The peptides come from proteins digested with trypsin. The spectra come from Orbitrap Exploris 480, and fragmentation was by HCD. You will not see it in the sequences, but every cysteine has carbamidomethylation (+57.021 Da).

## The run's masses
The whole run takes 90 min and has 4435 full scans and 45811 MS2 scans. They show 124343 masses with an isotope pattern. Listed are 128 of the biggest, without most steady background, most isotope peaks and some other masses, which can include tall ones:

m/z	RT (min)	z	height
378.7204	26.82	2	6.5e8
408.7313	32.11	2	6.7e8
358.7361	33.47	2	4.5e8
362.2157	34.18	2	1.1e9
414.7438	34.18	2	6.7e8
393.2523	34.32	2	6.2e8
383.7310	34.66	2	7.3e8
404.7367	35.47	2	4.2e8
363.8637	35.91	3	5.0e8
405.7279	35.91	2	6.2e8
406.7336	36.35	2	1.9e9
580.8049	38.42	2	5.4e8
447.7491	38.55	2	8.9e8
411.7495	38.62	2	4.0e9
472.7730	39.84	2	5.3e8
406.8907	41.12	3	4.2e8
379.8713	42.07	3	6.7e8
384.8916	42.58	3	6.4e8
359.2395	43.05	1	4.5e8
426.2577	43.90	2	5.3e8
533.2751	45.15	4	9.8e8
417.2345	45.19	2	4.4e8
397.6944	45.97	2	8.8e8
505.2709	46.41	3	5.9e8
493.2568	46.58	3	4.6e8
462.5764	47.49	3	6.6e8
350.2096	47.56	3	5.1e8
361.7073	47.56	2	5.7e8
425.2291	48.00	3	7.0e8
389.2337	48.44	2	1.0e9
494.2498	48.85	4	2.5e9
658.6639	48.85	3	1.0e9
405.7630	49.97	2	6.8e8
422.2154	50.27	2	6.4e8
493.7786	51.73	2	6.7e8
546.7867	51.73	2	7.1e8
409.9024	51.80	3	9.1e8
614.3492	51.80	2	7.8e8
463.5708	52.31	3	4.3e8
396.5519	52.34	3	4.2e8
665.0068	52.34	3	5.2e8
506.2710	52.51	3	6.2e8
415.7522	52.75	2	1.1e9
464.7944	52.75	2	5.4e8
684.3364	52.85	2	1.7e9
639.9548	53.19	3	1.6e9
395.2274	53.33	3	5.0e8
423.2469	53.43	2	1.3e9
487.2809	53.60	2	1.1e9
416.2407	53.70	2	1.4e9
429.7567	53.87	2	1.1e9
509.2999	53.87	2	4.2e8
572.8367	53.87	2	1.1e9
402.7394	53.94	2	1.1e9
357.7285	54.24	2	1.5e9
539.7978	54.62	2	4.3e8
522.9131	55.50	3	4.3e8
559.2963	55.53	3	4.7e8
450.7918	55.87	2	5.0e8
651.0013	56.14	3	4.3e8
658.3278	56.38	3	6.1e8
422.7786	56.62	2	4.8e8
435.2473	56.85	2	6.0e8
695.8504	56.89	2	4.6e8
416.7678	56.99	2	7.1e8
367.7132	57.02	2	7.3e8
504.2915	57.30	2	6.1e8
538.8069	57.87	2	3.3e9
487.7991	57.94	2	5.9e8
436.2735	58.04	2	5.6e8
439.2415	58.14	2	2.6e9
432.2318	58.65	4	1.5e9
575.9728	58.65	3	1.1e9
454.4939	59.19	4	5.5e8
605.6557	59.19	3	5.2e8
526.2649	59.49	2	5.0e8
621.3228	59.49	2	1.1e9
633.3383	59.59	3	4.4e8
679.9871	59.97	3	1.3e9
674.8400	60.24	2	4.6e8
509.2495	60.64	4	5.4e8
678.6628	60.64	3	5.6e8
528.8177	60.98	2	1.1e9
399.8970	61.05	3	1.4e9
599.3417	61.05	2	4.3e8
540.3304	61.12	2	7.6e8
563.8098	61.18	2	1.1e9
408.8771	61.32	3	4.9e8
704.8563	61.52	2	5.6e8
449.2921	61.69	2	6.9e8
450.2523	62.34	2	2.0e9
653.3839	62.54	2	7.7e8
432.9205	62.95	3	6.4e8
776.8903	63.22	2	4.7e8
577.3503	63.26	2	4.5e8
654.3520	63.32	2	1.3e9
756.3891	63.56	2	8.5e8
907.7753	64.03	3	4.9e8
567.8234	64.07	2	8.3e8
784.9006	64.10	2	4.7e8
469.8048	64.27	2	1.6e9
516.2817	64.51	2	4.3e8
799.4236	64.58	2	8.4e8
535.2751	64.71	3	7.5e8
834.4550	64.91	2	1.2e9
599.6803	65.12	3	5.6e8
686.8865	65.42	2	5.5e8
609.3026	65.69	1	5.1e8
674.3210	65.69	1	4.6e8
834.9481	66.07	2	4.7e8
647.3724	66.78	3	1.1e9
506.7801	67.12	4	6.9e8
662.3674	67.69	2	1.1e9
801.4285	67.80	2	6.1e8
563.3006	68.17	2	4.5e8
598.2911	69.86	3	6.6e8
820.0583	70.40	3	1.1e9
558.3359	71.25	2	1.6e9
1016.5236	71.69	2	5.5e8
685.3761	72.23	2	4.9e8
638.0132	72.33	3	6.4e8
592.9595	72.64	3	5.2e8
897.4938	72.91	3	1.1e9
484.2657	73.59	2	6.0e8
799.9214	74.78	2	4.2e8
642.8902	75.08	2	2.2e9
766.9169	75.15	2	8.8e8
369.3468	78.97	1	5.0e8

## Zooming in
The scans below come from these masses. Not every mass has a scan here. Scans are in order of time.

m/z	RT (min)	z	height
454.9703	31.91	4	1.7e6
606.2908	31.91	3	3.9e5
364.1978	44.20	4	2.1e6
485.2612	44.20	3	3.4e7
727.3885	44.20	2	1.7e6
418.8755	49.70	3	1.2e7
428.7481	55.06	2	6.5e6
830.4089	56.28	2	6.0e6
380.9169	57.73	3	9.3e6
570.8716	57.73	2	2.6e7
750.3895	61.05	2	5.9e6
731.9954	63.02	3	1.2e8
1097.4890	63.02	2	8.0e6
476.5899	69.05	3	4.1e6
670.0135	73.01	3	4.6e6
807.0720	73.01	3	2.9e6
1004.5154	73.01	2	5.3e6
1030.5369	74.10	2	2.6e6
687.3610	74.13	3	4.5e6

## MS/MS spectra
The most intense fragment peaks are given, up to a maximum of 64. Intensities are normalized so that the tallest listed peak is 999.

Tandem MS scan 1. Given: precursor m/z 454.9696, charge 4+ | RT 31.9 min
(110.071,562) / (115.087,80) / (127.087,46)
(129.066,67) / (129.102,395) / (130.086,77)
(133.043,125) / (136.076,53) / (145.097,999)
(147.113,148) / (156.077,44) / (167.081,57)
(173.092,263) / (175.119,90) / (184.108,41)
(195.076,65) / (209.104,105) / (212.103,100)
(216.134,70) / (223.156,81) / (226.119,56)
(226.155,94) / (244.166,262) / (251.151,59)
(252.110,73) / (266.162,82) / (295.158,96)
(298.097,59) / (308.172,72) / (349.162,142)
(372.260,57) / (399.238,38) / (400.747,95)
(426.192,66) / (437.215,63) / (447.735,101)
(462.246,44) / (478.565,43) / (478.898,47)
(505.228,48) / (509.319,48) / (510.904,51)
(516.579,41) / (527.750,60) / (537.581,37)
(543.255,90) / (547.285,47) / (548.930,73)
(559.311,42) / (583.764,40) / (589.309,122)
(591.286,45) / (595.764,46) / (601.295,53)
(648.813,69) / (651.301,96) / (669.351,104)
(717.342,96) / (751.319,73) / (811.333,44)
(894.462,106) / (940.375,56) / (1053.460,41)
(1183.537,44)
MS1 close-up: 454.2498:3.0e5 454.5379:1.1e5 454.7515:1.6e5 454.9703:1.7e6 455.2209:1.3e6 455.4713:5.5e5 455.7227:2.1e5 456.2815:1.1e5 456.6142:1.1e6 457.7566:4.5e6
Ion assignments:
y1 147.113
y2 244.166
y3 372.260
y4 509.319
y5 669.351
y7 894.462
y7(2+) 447.735
y8(2+) 527.750
y9 1183.537
y10(2+) 648.813
y11(2+) 717.342
y11(3+) 478.565
y12(3+) 516.579
y13(3+) 548.930
b2 173.092
y1-H2O 129.102
y1-NH3 130.086
y2-H2O 226.155
a2 145.097
int. PN-CO 184.108
int. PN 212.103
int. HI-CO 223.156
int. PQ 226.119
int. HI 251.151
int. NH 252.110
int. HK 266.162
int. CH 298.097
int. PNH 349.162
int. CHK 426.192
int. PNHI 462.246
int. PNHIE 591.286
int. PQCHK 651.301
int. PNHIEC 751.319
immonium H 110.071
immonium C(cam) 133.043
y11(3+) iso1 478.898
Candidate: TAPNHIECPQCHKPK
Estimated probability: 99%

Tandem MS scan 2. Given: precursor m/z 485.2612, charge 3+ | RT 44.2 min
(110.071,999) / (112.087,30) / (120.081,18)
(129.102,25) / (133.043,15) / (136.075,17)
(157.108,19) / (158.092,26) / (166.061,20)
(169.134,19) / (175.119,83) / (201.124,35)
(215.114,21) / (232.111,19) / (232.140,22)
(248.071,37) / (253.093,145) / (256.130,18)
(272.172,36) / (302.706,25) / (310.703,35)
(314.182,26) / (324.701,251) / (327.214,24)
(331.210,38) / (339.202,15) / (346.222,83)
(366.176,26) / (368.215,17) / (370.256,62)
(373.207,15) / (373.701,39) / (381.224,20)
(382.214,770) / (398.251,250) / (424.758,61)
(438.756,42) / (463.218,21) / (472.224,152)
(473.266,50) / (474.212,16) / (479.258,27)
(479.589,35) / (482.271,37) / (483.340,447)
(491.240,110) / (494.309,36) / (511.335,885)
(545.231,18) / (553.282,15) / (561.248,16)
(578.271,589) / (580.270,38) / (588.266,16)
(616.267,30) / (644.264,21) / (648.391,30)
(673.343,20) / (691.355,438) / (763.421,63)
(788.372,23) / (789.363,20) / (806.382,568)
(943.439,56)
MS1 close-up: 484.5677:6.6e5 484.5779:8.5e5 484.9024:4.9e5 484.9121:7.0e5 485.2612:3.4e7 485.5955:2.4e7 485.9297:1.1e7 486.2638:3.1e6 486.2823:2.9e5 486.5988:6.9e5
Ion assignments:
y1 175.119
y2 232.140
y3 331.210
y4 491.240
y5 578.271
y6 691.355
y7 806.382
y8 943.439
y8(2+) 472.224
b3 327.214
b4 398.251
b5 511.335
b6 648.391
b6(2+) 324.701
b7 763.421
b7(2+) 382.214
b8(2+) 438.756
b9(2+) 482.271
y1-H2O 157.108
y1-NH3 158.092
y2-NH3 215.114
y3-NH3 314.182
y4-NH3 474.212
y5-NH3 561.248
y6-H2O 673.343
y7-H2O 788.372
y8-H2O(2+) 463.218
b2-NH3(2+) 120.081
b4-NH3 381.224
b5-NH3 494.309
b7-H2O(2+) 373.207
b7-NH3(2+) 373.701
b9-H2O(2+) 473.266
b10-H2O(2+) 553.282
a4 370.256
a5 483.340
precursor-H2O(3+) 479.258
precursor-NH3(3+) 479.589
int. IS 201.124
int. SC 248.071
int. HD 253.093
int. IHD 366.176
immonium H 110.071
immonium R-NH3 112.087
immonium C(cam) 133.043
Candidate: RVAAIHDISCVGR
Estimated probability: 99%

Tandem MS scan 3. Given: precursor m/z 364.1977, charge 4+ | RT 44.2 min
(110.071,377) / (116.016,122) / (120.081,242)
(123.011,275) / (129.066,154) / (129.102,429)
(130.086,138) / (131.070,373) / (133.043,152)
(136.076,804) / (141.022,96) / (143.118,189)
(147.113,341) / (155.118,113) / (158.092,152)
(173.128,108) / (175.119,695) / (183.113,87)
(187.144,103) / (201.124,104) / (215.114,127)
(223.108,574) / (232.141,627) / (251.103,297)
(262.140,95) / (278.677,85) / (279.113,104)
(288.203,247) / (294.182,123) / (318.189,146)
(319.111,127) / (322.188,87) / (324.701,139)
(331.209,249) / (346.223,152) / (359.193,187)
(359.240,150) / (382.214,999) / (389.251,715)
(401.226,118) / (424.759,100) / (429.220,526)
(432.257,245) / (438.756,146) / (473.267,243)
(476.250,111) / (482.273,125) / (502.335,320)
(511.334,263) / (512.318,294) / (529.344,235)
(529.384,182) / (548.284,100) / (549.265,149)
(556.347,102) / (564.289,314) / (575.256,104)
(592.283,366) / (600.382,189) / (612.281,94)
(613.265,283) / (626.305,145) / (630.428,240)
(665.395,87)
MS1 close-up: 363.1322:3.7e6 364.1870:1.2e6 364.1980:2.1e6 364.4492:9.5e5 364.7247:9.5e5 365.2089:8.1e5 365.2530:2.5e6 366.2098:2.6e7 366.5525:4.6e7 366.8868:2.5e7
Same neutral mass as scan 2, in a different charge state and at about the same time. Shared peaks include that scan's b5, b6(2+), b7(2+), b8(2+), b9(2+), y1, y2 and y3.
Ion assignments:
y1 175.119
y2 232.141
y3 331.209
y10(2+) 564.289
b5 511.334
b6(2+) 324.701
b7(2+) 382.214
b8(2+) 438.756
b9(2+) 482.273
y1-NH3 158.092
y2-NH3 215.114
b2-NH3(2+) 120.081
b9-H2O(2+) 473.267
int. AIH 322.188
immonium H 110.071
immonium C(cam) 133.043
Candidate: RVAAIHDISCVGR
Estimated probability: 99%

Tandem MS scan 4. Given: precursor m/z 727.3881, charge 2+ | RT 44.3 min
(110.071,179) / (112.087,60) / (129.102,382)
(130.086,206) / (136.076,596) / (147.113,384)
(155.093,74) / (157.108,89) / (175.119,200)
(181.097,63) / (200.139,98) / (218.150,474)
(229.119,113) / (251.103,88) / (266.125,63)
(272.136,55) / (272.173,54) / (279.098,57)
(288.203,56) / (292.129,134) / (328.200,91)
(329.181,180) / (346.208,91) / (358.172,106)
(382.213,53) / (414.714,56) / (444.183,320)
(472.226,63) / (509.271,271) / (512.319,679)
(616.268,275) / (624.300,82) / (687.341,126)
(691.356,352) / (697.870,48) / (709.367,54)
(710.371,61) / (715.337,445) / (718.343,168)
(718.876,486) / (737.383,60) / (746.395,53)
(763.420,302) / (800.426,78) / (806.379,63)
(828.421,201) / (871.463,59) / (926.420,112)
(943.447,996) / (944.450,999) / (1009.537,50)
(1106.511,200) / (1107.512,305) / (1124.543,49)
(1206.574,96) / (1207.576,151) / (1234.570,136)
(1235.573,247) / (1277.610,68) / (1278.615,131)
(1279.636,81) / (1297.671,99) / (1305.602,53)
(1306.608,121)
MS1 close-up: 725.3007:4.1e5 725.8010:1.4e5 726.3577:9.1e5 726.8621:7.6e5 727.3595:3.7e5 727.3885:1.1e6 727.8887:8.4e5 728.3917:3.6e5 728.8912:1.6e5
Same neutral mass as scan 2, at another charge and at about the same time. The peaks in common include that scan's b7, b7(2+), y1, y6, y7, y8 and y8(2+).
Ion assignments:
y1 175.119
y6 691.356
y7 806.379
y8 943.447
y8(2+) 472.226
y12 1297.671
b7 763.420
b7(2+) 382.213
y1-H2O 157.108
y8-NH3 926.420
b7-NH3 746.395
precursor-NH3(2+) 718.876
immonium H 110.071
immonium R-NH3 112.087
y8 iso1 944.450
Candidate: RVAAIHDISCVGR
Estimated probability: 90%
Probable co-eluting peptide: RDGDTAVIDYQAK, charge 2, m/z 726.36; its peaks: y1 147.113, y2 218.150, b2 272.136, y3 346.208, b4 444.183, y4 509.271, b6 616.268, y5 624.300, b7 715.337, y6 737.383, b8 828.421, b10 1106.511, b11 1234.570, b12 1305.602

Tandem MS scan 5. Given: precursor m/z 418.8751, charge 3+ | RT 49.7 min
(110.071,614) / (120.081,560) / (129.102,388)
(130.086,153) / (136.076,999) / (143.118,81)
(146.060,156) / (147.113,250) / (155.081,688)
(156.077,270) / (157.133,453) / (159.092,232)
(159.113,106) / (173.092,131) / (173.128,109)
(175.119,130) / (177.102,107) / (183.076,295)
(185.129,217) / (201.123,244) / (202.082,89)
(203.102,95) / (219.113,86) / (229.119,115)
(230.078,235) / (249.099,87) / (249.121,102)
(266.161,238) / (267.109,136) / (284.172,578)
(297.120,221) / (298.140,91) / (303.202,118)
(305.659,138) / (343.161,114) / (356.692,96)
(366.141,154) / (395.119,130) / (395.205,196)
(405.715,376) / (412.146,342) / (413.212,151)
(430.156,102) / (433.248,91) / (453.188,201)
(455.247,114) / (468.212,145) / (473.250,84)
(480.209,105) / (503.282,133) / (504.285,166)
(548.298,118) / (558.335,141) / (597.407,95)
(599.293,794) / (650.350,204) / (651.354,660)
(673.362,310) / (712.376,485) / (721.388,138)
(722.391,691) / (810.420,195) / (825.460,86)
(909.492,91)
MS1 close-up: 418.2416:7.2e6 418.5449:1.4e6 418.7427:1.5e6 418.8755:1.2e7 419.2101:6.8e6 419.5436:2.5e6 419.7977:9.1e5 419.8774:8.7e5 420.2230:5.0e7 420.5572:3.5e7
Ion assignments:
y1 147.113
y2 284.172
y3 413.212
y4 599.293
y5 712.376
y5(2+) 356.692
y6 825.460
b4 430.156
y1-H2O 129.102
y1-NH3 130.086
y2-H2O 266.161
y3-H2O 395.205
b2-H2O 183.076
b3-H2O 297.120
b4-H2O 412.146
a2 173.092
int. NDI 343.161
int. WEH 453.188
immonium H 110.071
immonium W 159.092
Candidate: EANDIIWEHK
Estimated probability: 99%

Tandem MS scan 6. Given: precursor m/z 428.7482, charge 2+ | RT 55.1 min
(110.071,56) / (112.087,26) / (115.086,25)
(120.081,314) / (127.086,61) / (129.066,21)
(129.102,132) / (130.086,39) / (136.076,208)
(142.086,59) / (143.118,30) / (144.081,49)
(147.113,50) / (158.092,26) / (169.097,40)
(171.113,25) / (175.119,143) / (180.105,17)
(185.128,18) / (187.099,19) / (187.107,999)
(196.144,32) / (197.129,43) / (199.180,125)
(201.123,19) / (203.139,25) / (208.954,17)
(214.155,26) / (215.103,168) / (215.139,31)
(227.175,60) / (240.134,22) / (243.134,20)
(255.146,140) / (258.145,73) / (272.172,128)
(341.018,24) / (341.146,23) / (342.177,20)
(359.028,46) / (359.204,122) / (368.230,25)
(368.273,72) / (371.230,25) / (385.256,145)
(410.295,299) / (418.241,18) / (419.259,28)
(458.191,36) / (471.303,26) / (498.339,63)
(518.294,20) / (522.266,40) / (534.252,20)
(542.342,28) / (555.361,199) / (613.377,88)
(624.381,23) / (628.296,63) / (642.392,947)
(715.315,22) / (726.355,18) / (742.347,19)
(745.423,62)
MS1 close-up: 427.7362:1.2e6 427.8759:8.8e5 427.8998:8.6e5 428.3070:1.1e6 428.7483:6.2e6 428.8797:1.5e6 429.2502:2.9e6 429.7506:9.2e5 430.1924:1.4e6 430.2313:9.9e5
Ion assignments:
y1 175.119
y2 272.172
y3 385.256
y4 498.339
y5 555.361
y6 642.392
b2 215.103
y1-NH3 158.092
y2-NH3 255.146
y3-NH3 368.230
y6-H2O 624.381
b4-H2O 341.146
a2 187.107
int. GI-CO 143.118
int. GI 171.113
int. IL-CO 199.180
int. IL 227.175
int. SGI-H2O 240.134
int. SGI 258.145
int. SGIL 371.230
immonium R-NH3 112.087
Candidate: DVSGILPR
Estimated probability: 99%

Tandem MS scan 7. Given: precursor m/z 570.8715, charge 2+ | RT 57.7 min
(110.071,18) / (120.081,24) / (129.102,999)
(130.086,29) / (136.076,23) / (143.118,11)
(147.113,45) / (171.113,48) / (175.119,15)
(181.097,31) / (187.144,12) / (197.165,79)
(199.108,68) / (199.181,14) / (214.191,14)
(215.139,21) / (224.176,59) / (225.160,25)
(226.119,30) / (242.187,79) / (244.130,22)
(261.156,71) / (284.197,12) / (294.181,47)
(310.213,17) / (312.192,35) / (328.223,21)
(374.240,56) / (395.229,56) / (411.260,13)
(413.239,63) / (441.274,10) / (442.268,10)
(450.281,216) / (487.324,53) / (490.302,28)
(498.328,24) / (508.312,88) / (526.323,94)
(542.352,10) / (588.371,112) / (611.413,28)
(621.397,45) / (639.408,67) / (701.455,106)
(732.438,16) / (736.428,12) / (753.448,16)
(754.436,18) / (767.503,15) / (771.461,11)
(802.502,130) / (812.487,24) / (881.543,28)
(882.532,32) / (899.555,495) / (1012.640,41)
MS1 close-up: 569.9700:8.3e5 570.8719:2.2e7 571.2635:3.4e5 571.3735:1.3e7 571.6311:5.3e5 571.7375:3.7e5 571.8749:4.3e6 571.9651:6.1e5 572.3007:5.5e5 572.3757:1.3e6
Ion assignments:
y1 147.113
y2 261.156
y3 374.240
y4 487.324
y5 588.371
y6 701.455
y7 802.502
y8 899.555
y8(2+) 450.281
y9 1012.640
b2 242.187
b7 767.503
y1-H2O 129.102
y1-NH3 130.086
y2-NH3 244.130
y8-H2O 881.543
y8-NH3 882.532
y8-H2O(2+) 441.274
b2-H2O 224.176
b2-NH3 225.160
a2 214.191
int. PT-CO 171.113
int. PT-H2O 181.097
int. TI-CO 187.144
int. PT 199.108
int. TI 215.139
int. LPT-H2O 294.181
int. ITL-H2O 310.213
int. LPT 312.192
int. ITL 328.223
int. PTIT 413.239
int. TLLN 442.268
int. PTITL 526.323
int. PTITLL 639.408
Candidate: KLPTITLLNK
Estimated probability: 99%

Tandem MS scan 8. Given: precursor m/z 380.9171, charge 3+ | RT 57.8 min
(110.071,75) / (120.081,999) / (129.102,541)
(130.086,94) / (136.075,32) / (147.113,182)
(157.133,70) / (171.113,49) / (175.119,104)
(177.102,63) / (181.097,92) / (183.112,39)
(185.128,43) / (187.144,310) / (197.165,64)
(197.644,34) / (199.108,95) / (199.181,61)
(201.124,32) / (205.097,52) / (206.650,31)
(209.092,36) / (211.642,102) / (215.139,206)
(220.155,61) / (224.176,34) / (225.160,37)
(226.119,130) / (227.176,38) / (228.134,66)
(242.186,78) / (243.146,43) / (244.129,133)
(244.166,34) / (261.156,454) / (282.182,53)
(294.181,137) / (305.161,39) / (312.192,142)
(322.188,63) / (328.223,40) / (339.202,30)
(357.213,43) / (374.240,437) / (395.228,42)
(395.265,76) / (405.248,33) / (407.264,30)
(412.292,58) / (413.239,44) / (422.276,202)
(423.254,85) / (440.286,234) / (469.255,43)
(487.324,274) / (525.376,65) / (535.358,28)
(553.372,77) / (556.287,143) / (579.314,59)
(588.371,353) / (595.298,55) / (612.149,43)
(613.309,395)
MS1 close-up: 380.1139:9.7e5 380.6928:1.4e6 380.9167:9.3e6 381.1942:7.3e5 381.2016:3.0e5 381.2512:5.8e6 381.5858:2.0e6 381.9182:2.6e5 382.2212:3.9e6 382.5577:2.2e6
Same neutral mass as scan 7, at another charge and at about the same time. Shared peaks include scan 7's b2, y1, y2, y3, y4 and y5.
Ion assignments:
y1 147.113
y2 261.156
y3 374.240
y4 487.324
y4(2+) 244.166
y5 588.371
b2 242.186
b4 440.286
b5 553.372
y1-H2O 129.102
y1-NH3 130.086
y2-H2O 243.146
y2-NH3 244.129
y3-NH3 357.213
b2-H2O 224.176
b2-NH3 225.160
b4-H2O 422.276
b4-H2O(2+) 211.642
b5-H2O 535.358
a4 412.292
a5 525.376
int. LPT-H2O 294.181
int. LPT 312.192
int. ITL 328.223
int. PTIT 413.239
Candidate: KLPTITLLNK
Estimated probability: 99%

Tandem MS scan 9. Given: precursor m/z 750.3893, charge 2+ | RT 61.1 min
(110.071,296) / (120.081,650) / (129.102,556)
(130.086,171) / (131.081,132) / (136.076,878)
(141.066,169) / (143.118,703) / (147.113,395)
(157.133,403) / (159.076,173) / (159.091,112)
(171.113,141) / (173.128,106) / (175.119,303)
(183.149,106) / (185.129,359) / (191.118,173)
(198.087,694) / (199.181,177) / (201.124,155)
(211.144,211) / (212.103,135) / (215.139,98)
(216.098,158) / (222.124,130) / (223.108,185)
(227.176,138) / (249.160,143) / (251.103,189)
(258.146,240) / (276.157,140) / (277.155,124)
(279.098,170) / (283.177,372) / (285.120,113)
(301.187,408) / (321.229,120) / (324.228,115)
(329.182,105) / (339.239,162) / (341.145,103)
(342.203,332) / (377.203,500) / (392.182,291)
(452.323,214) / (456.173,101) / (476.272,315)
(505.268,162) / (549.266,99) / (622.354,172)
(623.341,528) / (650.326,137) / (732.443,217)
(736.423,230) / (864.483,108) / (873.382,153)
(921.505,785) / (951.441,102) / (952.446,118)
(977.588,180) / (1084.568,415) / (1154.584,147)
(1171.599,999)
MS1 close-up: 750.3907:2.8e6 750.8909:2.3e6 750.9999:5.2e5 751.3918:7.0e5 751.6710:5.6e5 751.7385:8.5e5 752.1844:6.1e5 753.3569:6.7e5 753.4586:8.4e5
Ion assignments:
y1 147.113
y2 276.157
y3 377.203
y4 476.272
y5 623.341
y6 736.423
y7 864.483
y8 921.505
y9 1084.568
y10 1171.599
b2 159.076
b3 216.098
b4 329.182
y1-H2O 129.102
y1-NH3 130.086
y2-H2O 258.146
y10-NH3 1154.584
b2-H2O 141.066
b3-H2O 198.087
a2 131.081
a4 301.187
int. GI-CO 143.118
int. GI 171.113
int. IS-CO 173.128
int. IS 201.124
int. SY-CO 223.108
int. SY 251.103
immonium F 120.081
immonium Y 136.076
Candidate: GTGISYGQIFVTEK
Estimated probability: 99%

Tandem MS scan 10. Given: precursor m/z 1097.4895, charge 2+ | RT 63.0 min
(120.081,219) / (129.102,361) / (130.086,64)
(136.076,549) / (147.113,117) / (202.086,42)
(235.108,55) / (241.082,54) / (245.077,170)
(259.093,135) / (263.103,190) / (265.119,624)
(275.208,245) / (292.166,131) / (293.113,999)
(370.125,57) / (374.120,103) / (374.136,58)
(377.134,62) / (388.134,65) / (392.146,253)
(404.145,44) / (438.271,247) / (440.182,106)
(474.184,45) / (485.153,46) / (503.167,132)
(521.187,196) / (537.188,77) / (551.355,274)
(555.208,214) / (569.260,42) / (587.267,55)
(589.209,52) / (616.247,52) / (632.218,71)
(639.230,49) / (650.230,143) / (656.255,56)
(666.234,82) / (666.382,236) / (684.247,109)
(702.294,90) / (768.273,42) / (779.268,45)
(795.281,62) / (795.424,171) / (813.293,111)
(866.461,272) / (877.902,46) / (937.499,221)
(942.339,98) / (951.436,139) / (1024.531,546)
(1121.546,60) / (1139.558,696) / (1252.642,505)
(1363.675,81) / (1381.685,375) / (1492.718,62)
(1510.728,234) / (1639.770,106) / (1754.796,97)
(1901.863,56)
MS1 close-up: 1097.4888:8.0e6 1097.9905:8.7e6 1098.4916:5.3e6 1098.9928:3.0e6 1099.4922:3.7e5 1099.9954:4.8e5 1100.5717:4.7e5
Ion assignments:
y1 147.113
y2 275.208
y3 438.271
y4 551.355
y5 666.382
y6 795.424
y7 866.461
y8 937.499
y9 1024.531
y10 1139.558
y11 1252.642
y12 1381.685
y13 1510.728
y14 1639.770
y15 1754.796
y15(2+) 877.902
y16 1901.863
y16(2+) 951.436
b2 293.113
b3 440.182
b4 555.208
b5 684.247
b6 813.293
b7 942.339
y1-H2O 129.102
y1-NH3 130.086
y10-H2O 1121.546
y12-H2O 1363.675
y13-H2O 1492.718
b5-H2O 666.234
b6-H2O 795.281
a2 265.119
a5 656.255
int. FD-CO 235.108
int. EE-H2O 241.082
int. DE 245.077
int. EE 259.093
int. FD 263.103
int. YK 292.166
int. EEE-H2O 370.125
int. DEE 374.120
int. EFD-H2O 374.136
int. EEE 388.134
int. EFD 392.146
int. EFDE 521.187
immonium F 120.081
immonium Y 136.076
Candidate: YEFDEEELDSAAEDLYKK
Estimated probability: 99%

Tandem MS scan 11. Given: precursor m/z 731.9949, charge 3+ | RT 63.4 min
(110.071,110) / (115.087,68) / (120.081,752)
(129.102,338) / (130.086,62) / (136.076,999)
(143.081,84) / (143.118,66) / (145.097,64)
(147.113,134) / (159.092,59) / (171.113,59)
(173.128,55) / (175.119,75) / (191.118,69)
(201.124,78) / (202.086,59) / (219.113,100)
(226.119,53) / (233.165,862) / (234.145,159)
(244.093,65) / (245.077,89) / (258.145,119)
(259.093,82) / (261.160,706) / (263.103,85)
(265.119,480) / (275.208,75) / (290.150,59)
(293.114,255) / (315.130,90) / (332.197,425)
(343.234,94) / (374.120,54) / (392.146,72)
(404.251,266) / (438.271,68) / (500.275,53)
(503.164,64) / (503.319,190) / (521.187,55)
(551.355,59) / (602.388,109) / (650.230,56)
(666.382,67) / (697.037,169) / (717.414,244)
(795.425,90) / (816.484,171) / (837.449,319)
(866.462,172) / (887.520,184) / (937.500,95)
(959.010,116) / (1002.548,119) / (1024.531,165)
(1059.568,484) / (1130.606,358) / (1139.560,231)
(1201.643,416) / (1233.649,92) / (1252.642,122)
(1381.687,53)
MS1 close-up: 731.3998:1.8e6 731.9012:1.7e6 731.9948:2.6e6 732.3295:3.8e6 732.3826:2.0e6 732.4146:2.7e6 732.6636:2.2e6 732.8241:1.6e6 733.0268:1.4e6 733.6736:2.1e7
The same neutral mass as scan 10, at another charge and at about the same time. Recurring here: scan 10's y5, y6, y7, y8, y9, y10, y11 and y12.
Ion assignments:
y1 147.113
y2 275.208
y3 438.271
y4 551.355
y5 666.382
y6 795.425
y7 866.462
y8 937.500
y9 1024.531
y10 1139.560
y11 1252.642
y12 1381.687
b2 293.114
y1-H2O 129.102
y1-NH3 130.086
a2 265.119
int. DEE 374.120
int. EFD 392.146
int. DEEE 503.164
int. EFDE 521.187
immonium F 120.081
immonium Y 136.076
Candidate: YEFDEEELDSAAEDLYKK
Estimated probability: 99%

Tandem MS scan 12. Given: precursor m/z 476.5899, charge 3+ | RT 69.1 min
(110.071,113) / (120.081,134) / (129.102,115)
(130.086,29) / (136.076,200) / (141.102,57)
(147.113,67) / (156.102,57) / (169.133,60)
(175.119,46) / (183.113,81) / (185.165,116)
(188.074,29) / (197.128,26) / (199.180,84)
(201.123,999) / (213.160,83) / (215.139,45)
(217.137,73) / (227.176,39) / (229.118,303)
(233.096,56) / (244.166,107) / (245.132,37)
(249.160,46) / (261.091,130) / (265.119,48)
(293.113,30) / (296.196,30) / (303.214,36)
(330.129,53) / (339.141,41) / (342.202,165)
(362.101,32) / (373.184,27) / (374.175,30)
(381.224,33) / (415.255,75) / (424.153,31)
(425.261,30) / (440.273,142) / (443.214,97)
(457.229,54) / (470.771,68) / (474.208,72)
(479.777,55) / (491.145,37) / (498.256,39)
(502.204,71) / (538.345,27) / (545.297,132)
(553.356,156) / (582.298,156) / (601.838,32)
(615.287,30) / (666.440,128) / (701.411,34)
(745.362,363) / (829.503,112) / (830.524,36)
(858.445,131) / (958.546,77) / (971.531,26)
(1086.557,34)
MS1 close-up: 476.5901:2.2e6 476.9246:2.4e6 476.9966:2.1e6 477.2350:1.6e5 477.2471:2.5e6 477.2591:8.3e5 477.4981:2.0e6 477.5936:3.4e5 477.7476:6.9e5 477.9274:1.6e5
Ion assignments:
y1 147.113
y2 244.166
y3 381.224
y5 582.298
y6 745.362
y6(2+) 373.184
y7 858.445
y8 971.531
y9 1086.557
b2 229.118
b3 342.202
b4 457.229
y1-H2O 129.102
y1-NH3 130.086
a2 201.123
int. IL-CO 199.180
int. IL 227.176
int. SNH 339.141
int. YSNH 502.204
immonium H 110.071
immonium Y 136.076
Candidate: DILDLLYSNHPK
Estimated probability: 99%
Probable co-eluting peptide: IVDDMELMEYLIHRK, charge 4, m/z 477.00; its peaks: b2 213.160, y2 303.214, y3 440.273, b4 443.214, y4 553.356, y5 666.440, y6 829.503, y7 958.546

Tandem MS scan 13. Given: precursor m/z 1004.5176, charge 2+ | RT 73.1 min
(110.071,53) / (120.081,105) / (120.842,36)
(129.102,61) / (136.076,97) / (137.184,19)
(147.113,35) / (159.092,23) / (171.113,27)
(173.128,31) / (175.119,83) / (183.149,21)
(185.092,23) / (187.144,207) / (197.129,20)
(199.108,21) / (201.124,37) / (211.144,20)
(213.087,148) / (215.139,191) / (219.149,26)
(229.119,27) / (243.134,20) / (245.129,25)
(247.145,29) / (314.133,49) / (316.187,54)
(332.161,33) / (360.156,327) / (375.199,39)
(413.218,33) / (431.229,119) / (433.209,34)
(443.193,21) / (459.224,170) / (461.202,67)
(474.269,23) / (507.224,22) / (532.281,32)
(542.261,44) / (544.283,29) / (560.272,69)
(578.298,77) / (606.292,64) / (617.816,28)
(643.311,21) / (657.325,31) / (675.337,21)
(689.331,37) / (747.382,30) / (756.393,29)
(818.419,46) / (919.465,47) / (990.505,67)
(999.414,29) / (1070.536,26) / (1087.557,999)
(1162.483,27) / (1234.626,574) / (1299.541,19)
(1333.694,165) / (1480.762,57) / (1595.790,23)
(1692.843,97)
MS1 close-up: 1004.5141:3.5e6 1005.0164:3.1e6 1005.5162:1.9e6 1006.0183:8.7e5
Ion assignments:
y1 175.119
y3 375.199
y4 474.269
y6 747.382
y7 818.419
y8 919.465
y9 990.505
y10 1087.557
y10(2+) 544.283
y11 1234.626
y11(2+) 617.816
y12 1333.694
y13 1480.762
y14 1595.790
y15 1692.843
b2 215.139
b3 316.187
b6 675.337
y10-NH3 1070.536
b2-H2O 197.129
b6-H2O 657.325
b7-H2O 756.393
a2 187.144
int. VA 171.113
int. PD-CO 185.092
int. TP 199.108
int. PD 213.087
int. FV-CO 219.149
int. FP 245.129
int. FV 247.145
int. TPD 314.133
int. PDF 360.156
int. PDFV 459.224
int. TPDF 461.202
int. PDFVF 606.292
immonium F 120.081
Candidate: TITPDFVFPATACLVAER
Estimated probability: 99%

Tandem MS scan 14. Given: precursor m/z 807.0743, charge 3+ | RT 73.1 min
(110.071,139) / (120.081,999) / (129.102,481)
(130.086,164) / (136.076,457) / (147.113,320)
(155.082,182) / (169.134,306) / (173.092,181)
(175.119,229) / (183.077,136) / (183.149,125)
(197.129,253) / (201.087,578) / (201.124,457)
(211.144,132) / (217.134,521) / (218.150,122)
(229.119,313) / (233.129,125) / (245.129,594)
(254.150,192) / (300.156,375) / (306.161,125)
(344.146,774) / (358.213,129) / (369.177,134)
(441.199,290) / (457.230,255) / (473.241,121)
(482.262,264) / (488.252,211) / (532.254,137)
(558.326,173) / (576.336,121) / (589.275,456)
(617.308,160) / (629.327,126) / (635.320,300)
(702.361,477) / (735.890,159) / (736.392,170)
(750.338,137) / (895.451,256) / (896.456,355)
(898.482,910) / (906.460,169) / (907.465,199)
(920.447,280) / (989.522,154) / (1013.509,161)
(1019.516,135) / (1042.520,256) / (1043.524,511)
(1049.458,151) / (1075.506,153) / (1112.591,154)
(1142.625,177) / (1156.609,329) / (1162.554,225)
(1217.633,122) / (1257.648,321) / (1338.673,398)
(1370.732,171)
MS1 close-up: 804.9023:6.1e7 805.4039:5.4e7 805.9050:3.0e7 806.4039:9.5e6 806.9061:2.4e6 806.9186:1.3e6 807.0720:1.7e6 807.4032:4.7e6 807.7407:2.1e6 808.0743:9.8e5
Ion assignments:
y1 175.119
y2 306.161
y4 532.254
y5 589.275
y6 702.361
y8 898.482
y9 1013.509
y12 1338.673
b2 201.087
b3 300.156
b2-H2O 183.077
b16-NH3(2+) 907.465
a2 173.092
int. PEVD 441.199
int. FPEV 473.241
int. PFDK 488.252
int. PFDKF 635.320
immonium F 120.081
Candidate: EAVFPFDKFPEVDPVLGPEMR
Estimated probability: 99%
Probable co-eluting peptide: DLDILFGEGYQLTK, charge 2, m/z 806.42; its peaks: y1 147.113, b2 229.119, b3 344.146, b4 457.230, y8 895.451, y9 1042.520

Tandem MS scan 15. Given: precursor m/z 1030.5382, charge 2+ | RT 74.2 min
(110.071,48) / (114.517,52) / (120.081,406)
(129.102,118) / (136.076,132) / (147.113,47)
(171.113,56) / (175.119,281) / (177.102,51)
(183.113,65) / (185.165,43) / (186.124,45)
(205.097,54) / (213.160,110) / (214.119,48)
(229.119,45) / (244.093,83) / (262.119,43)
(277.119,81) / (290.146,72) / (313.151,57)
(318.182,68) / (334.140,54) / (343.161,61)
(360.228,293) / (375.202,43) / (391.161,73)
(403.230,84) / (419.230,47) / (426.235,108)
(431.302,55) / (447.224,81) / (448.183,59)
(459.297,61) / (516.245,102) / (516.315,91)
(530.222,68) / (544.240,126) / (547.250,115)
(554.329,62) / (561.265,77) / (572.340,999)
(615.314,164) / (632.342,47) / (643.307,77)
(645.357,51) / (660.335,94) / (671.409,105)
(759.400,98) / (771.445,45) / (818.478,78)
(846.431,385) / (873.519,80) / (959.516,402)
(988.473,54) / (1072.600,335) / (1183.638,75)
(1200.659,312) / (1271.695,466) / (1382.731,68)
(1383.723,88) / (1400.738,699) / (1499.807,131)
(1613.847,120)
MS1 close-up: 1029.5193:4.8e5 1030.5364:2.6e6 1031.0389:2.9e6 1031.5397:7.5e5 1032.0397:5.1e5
Ion assignments:
y1 175.119
y2 290.146
y3 403.230
y4 516.315
y5 645.357
y6 759.400
y7 846.431
y8 959.516
y9 1072.600
y10 1200.659
y11 1271.695
y12 1400.738
y13 1499.807
y14 1613.847
b2 171.113
b3 318.182
b4 447.224
b5 561.265
b6 660.335
b9 988.473
y10-NH3 1183.638
y12-H2O 1382.731
y12-NH3 1383.723
b5-NH3 544.240
b6-NH3 643.307
a4 419.230
a6 632.342
int. GF-CO 177.102
int. NV-CO 186.124
int. GF 205.097
int. NV 214.119
int. VE 229.119
int. EN 244.093
int. FE 277.119
int. GFE 334.140
int. ENV 343.161
int. FEN 391.161
int. GFEN 448.183
immonium F 120.081
Candidate: IGFENVEAQLLSNELLDR
Estimated probability: 99%

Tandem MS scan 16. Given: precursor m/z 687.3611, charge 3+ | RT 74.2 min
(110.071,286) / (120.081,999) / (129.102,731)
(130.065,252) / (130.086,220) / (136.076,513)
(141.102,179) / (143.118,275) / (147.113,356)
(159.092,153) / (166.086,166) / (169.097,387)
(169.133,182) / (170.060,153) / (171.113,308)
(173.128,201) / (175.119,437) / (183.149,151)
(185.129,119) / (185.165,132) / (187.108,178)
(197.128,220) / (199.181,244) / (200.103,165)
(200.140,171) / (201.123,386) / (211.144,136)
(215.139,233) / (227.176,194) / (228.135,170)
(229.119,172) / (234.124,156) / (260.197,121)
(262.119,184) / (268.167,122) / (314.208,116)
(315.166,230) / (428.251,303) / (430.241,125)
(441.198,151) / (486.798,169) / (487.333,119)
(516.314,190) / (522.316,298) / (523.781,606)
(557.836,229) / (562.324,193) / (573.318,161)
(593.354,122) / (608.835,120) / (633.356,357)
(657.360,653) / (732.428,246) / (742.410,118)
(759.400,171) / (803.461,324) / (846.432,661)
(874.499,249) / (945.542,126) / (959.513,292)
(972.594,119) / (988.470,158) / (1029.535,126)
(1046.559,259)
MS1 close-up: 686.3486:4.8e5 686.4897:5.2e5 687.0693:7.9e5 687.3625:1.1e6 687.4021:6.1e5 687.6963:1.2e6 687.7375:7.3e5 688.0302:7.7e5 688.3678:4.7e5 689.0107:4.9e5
The same neutral mass as scan 15, in a different charge state and at about the same time. Shared peaks include that scan's b2, b9, y1, y4, y6, y7 and y8.
Ion assignments:
y1 175.119
y4 516.314
y6 759.400
y7 846.432
y8 959.513
b2 171.113
b9 988.470
a2 143.118
int. LLS 314.208
int. LSN 315.166
int. LLSN 428.251
immonium F 120.081
Candidate: IGFENVEAQLLSNELLDR
Estimated probability: 90%
Probable co-eluting peptide: NFLKVSILGAAAAAVASASAVK, charge 3, m/z 687.07; its peaks: y1 147.113, b2 262.119, y6 562.324, y7 633.356, y8 732.428, y9 803.461, y10 874.499, y11 945.542, b9 972.594

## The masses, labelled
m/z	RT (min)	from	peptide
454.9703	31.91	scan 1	TAPNHIECPQCHKPK
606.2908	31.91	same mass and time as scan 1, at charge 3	TAPNHIECPQCHKPK
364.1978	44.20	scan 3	RVAAIHDISCVGR
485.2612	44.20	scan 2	RVAAIHDISCVGR
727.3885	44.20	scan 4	RVAAIHDISCVGR
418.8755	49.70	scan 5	EANDIIWEHK
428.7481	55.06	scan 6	DVSGILPR
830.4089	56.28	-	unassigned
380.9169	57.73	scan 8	KLPTITLLNK
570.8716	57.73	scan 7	KLPTITLLNK
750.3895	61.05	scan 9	GTGISYGQIFVTEK
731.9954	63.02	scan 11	YEFDEEELDSAAEDLYKK
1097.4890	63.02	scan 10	YEFDEEELDSAAEDLYKK
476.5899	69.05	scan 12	DILDLLYSNHPK
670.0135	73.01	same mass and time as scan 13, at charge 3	TITPDFVFPATACLVAER
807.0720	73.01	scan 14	EAVFPFDKFPEVDPVLGPEMR
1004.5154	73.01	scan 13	TITPDFVFPATACLVAER
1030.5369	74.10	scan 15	IGFENVEAQLLSNELLDR
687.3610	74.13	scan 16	IGFENVEAQLLSNELLDR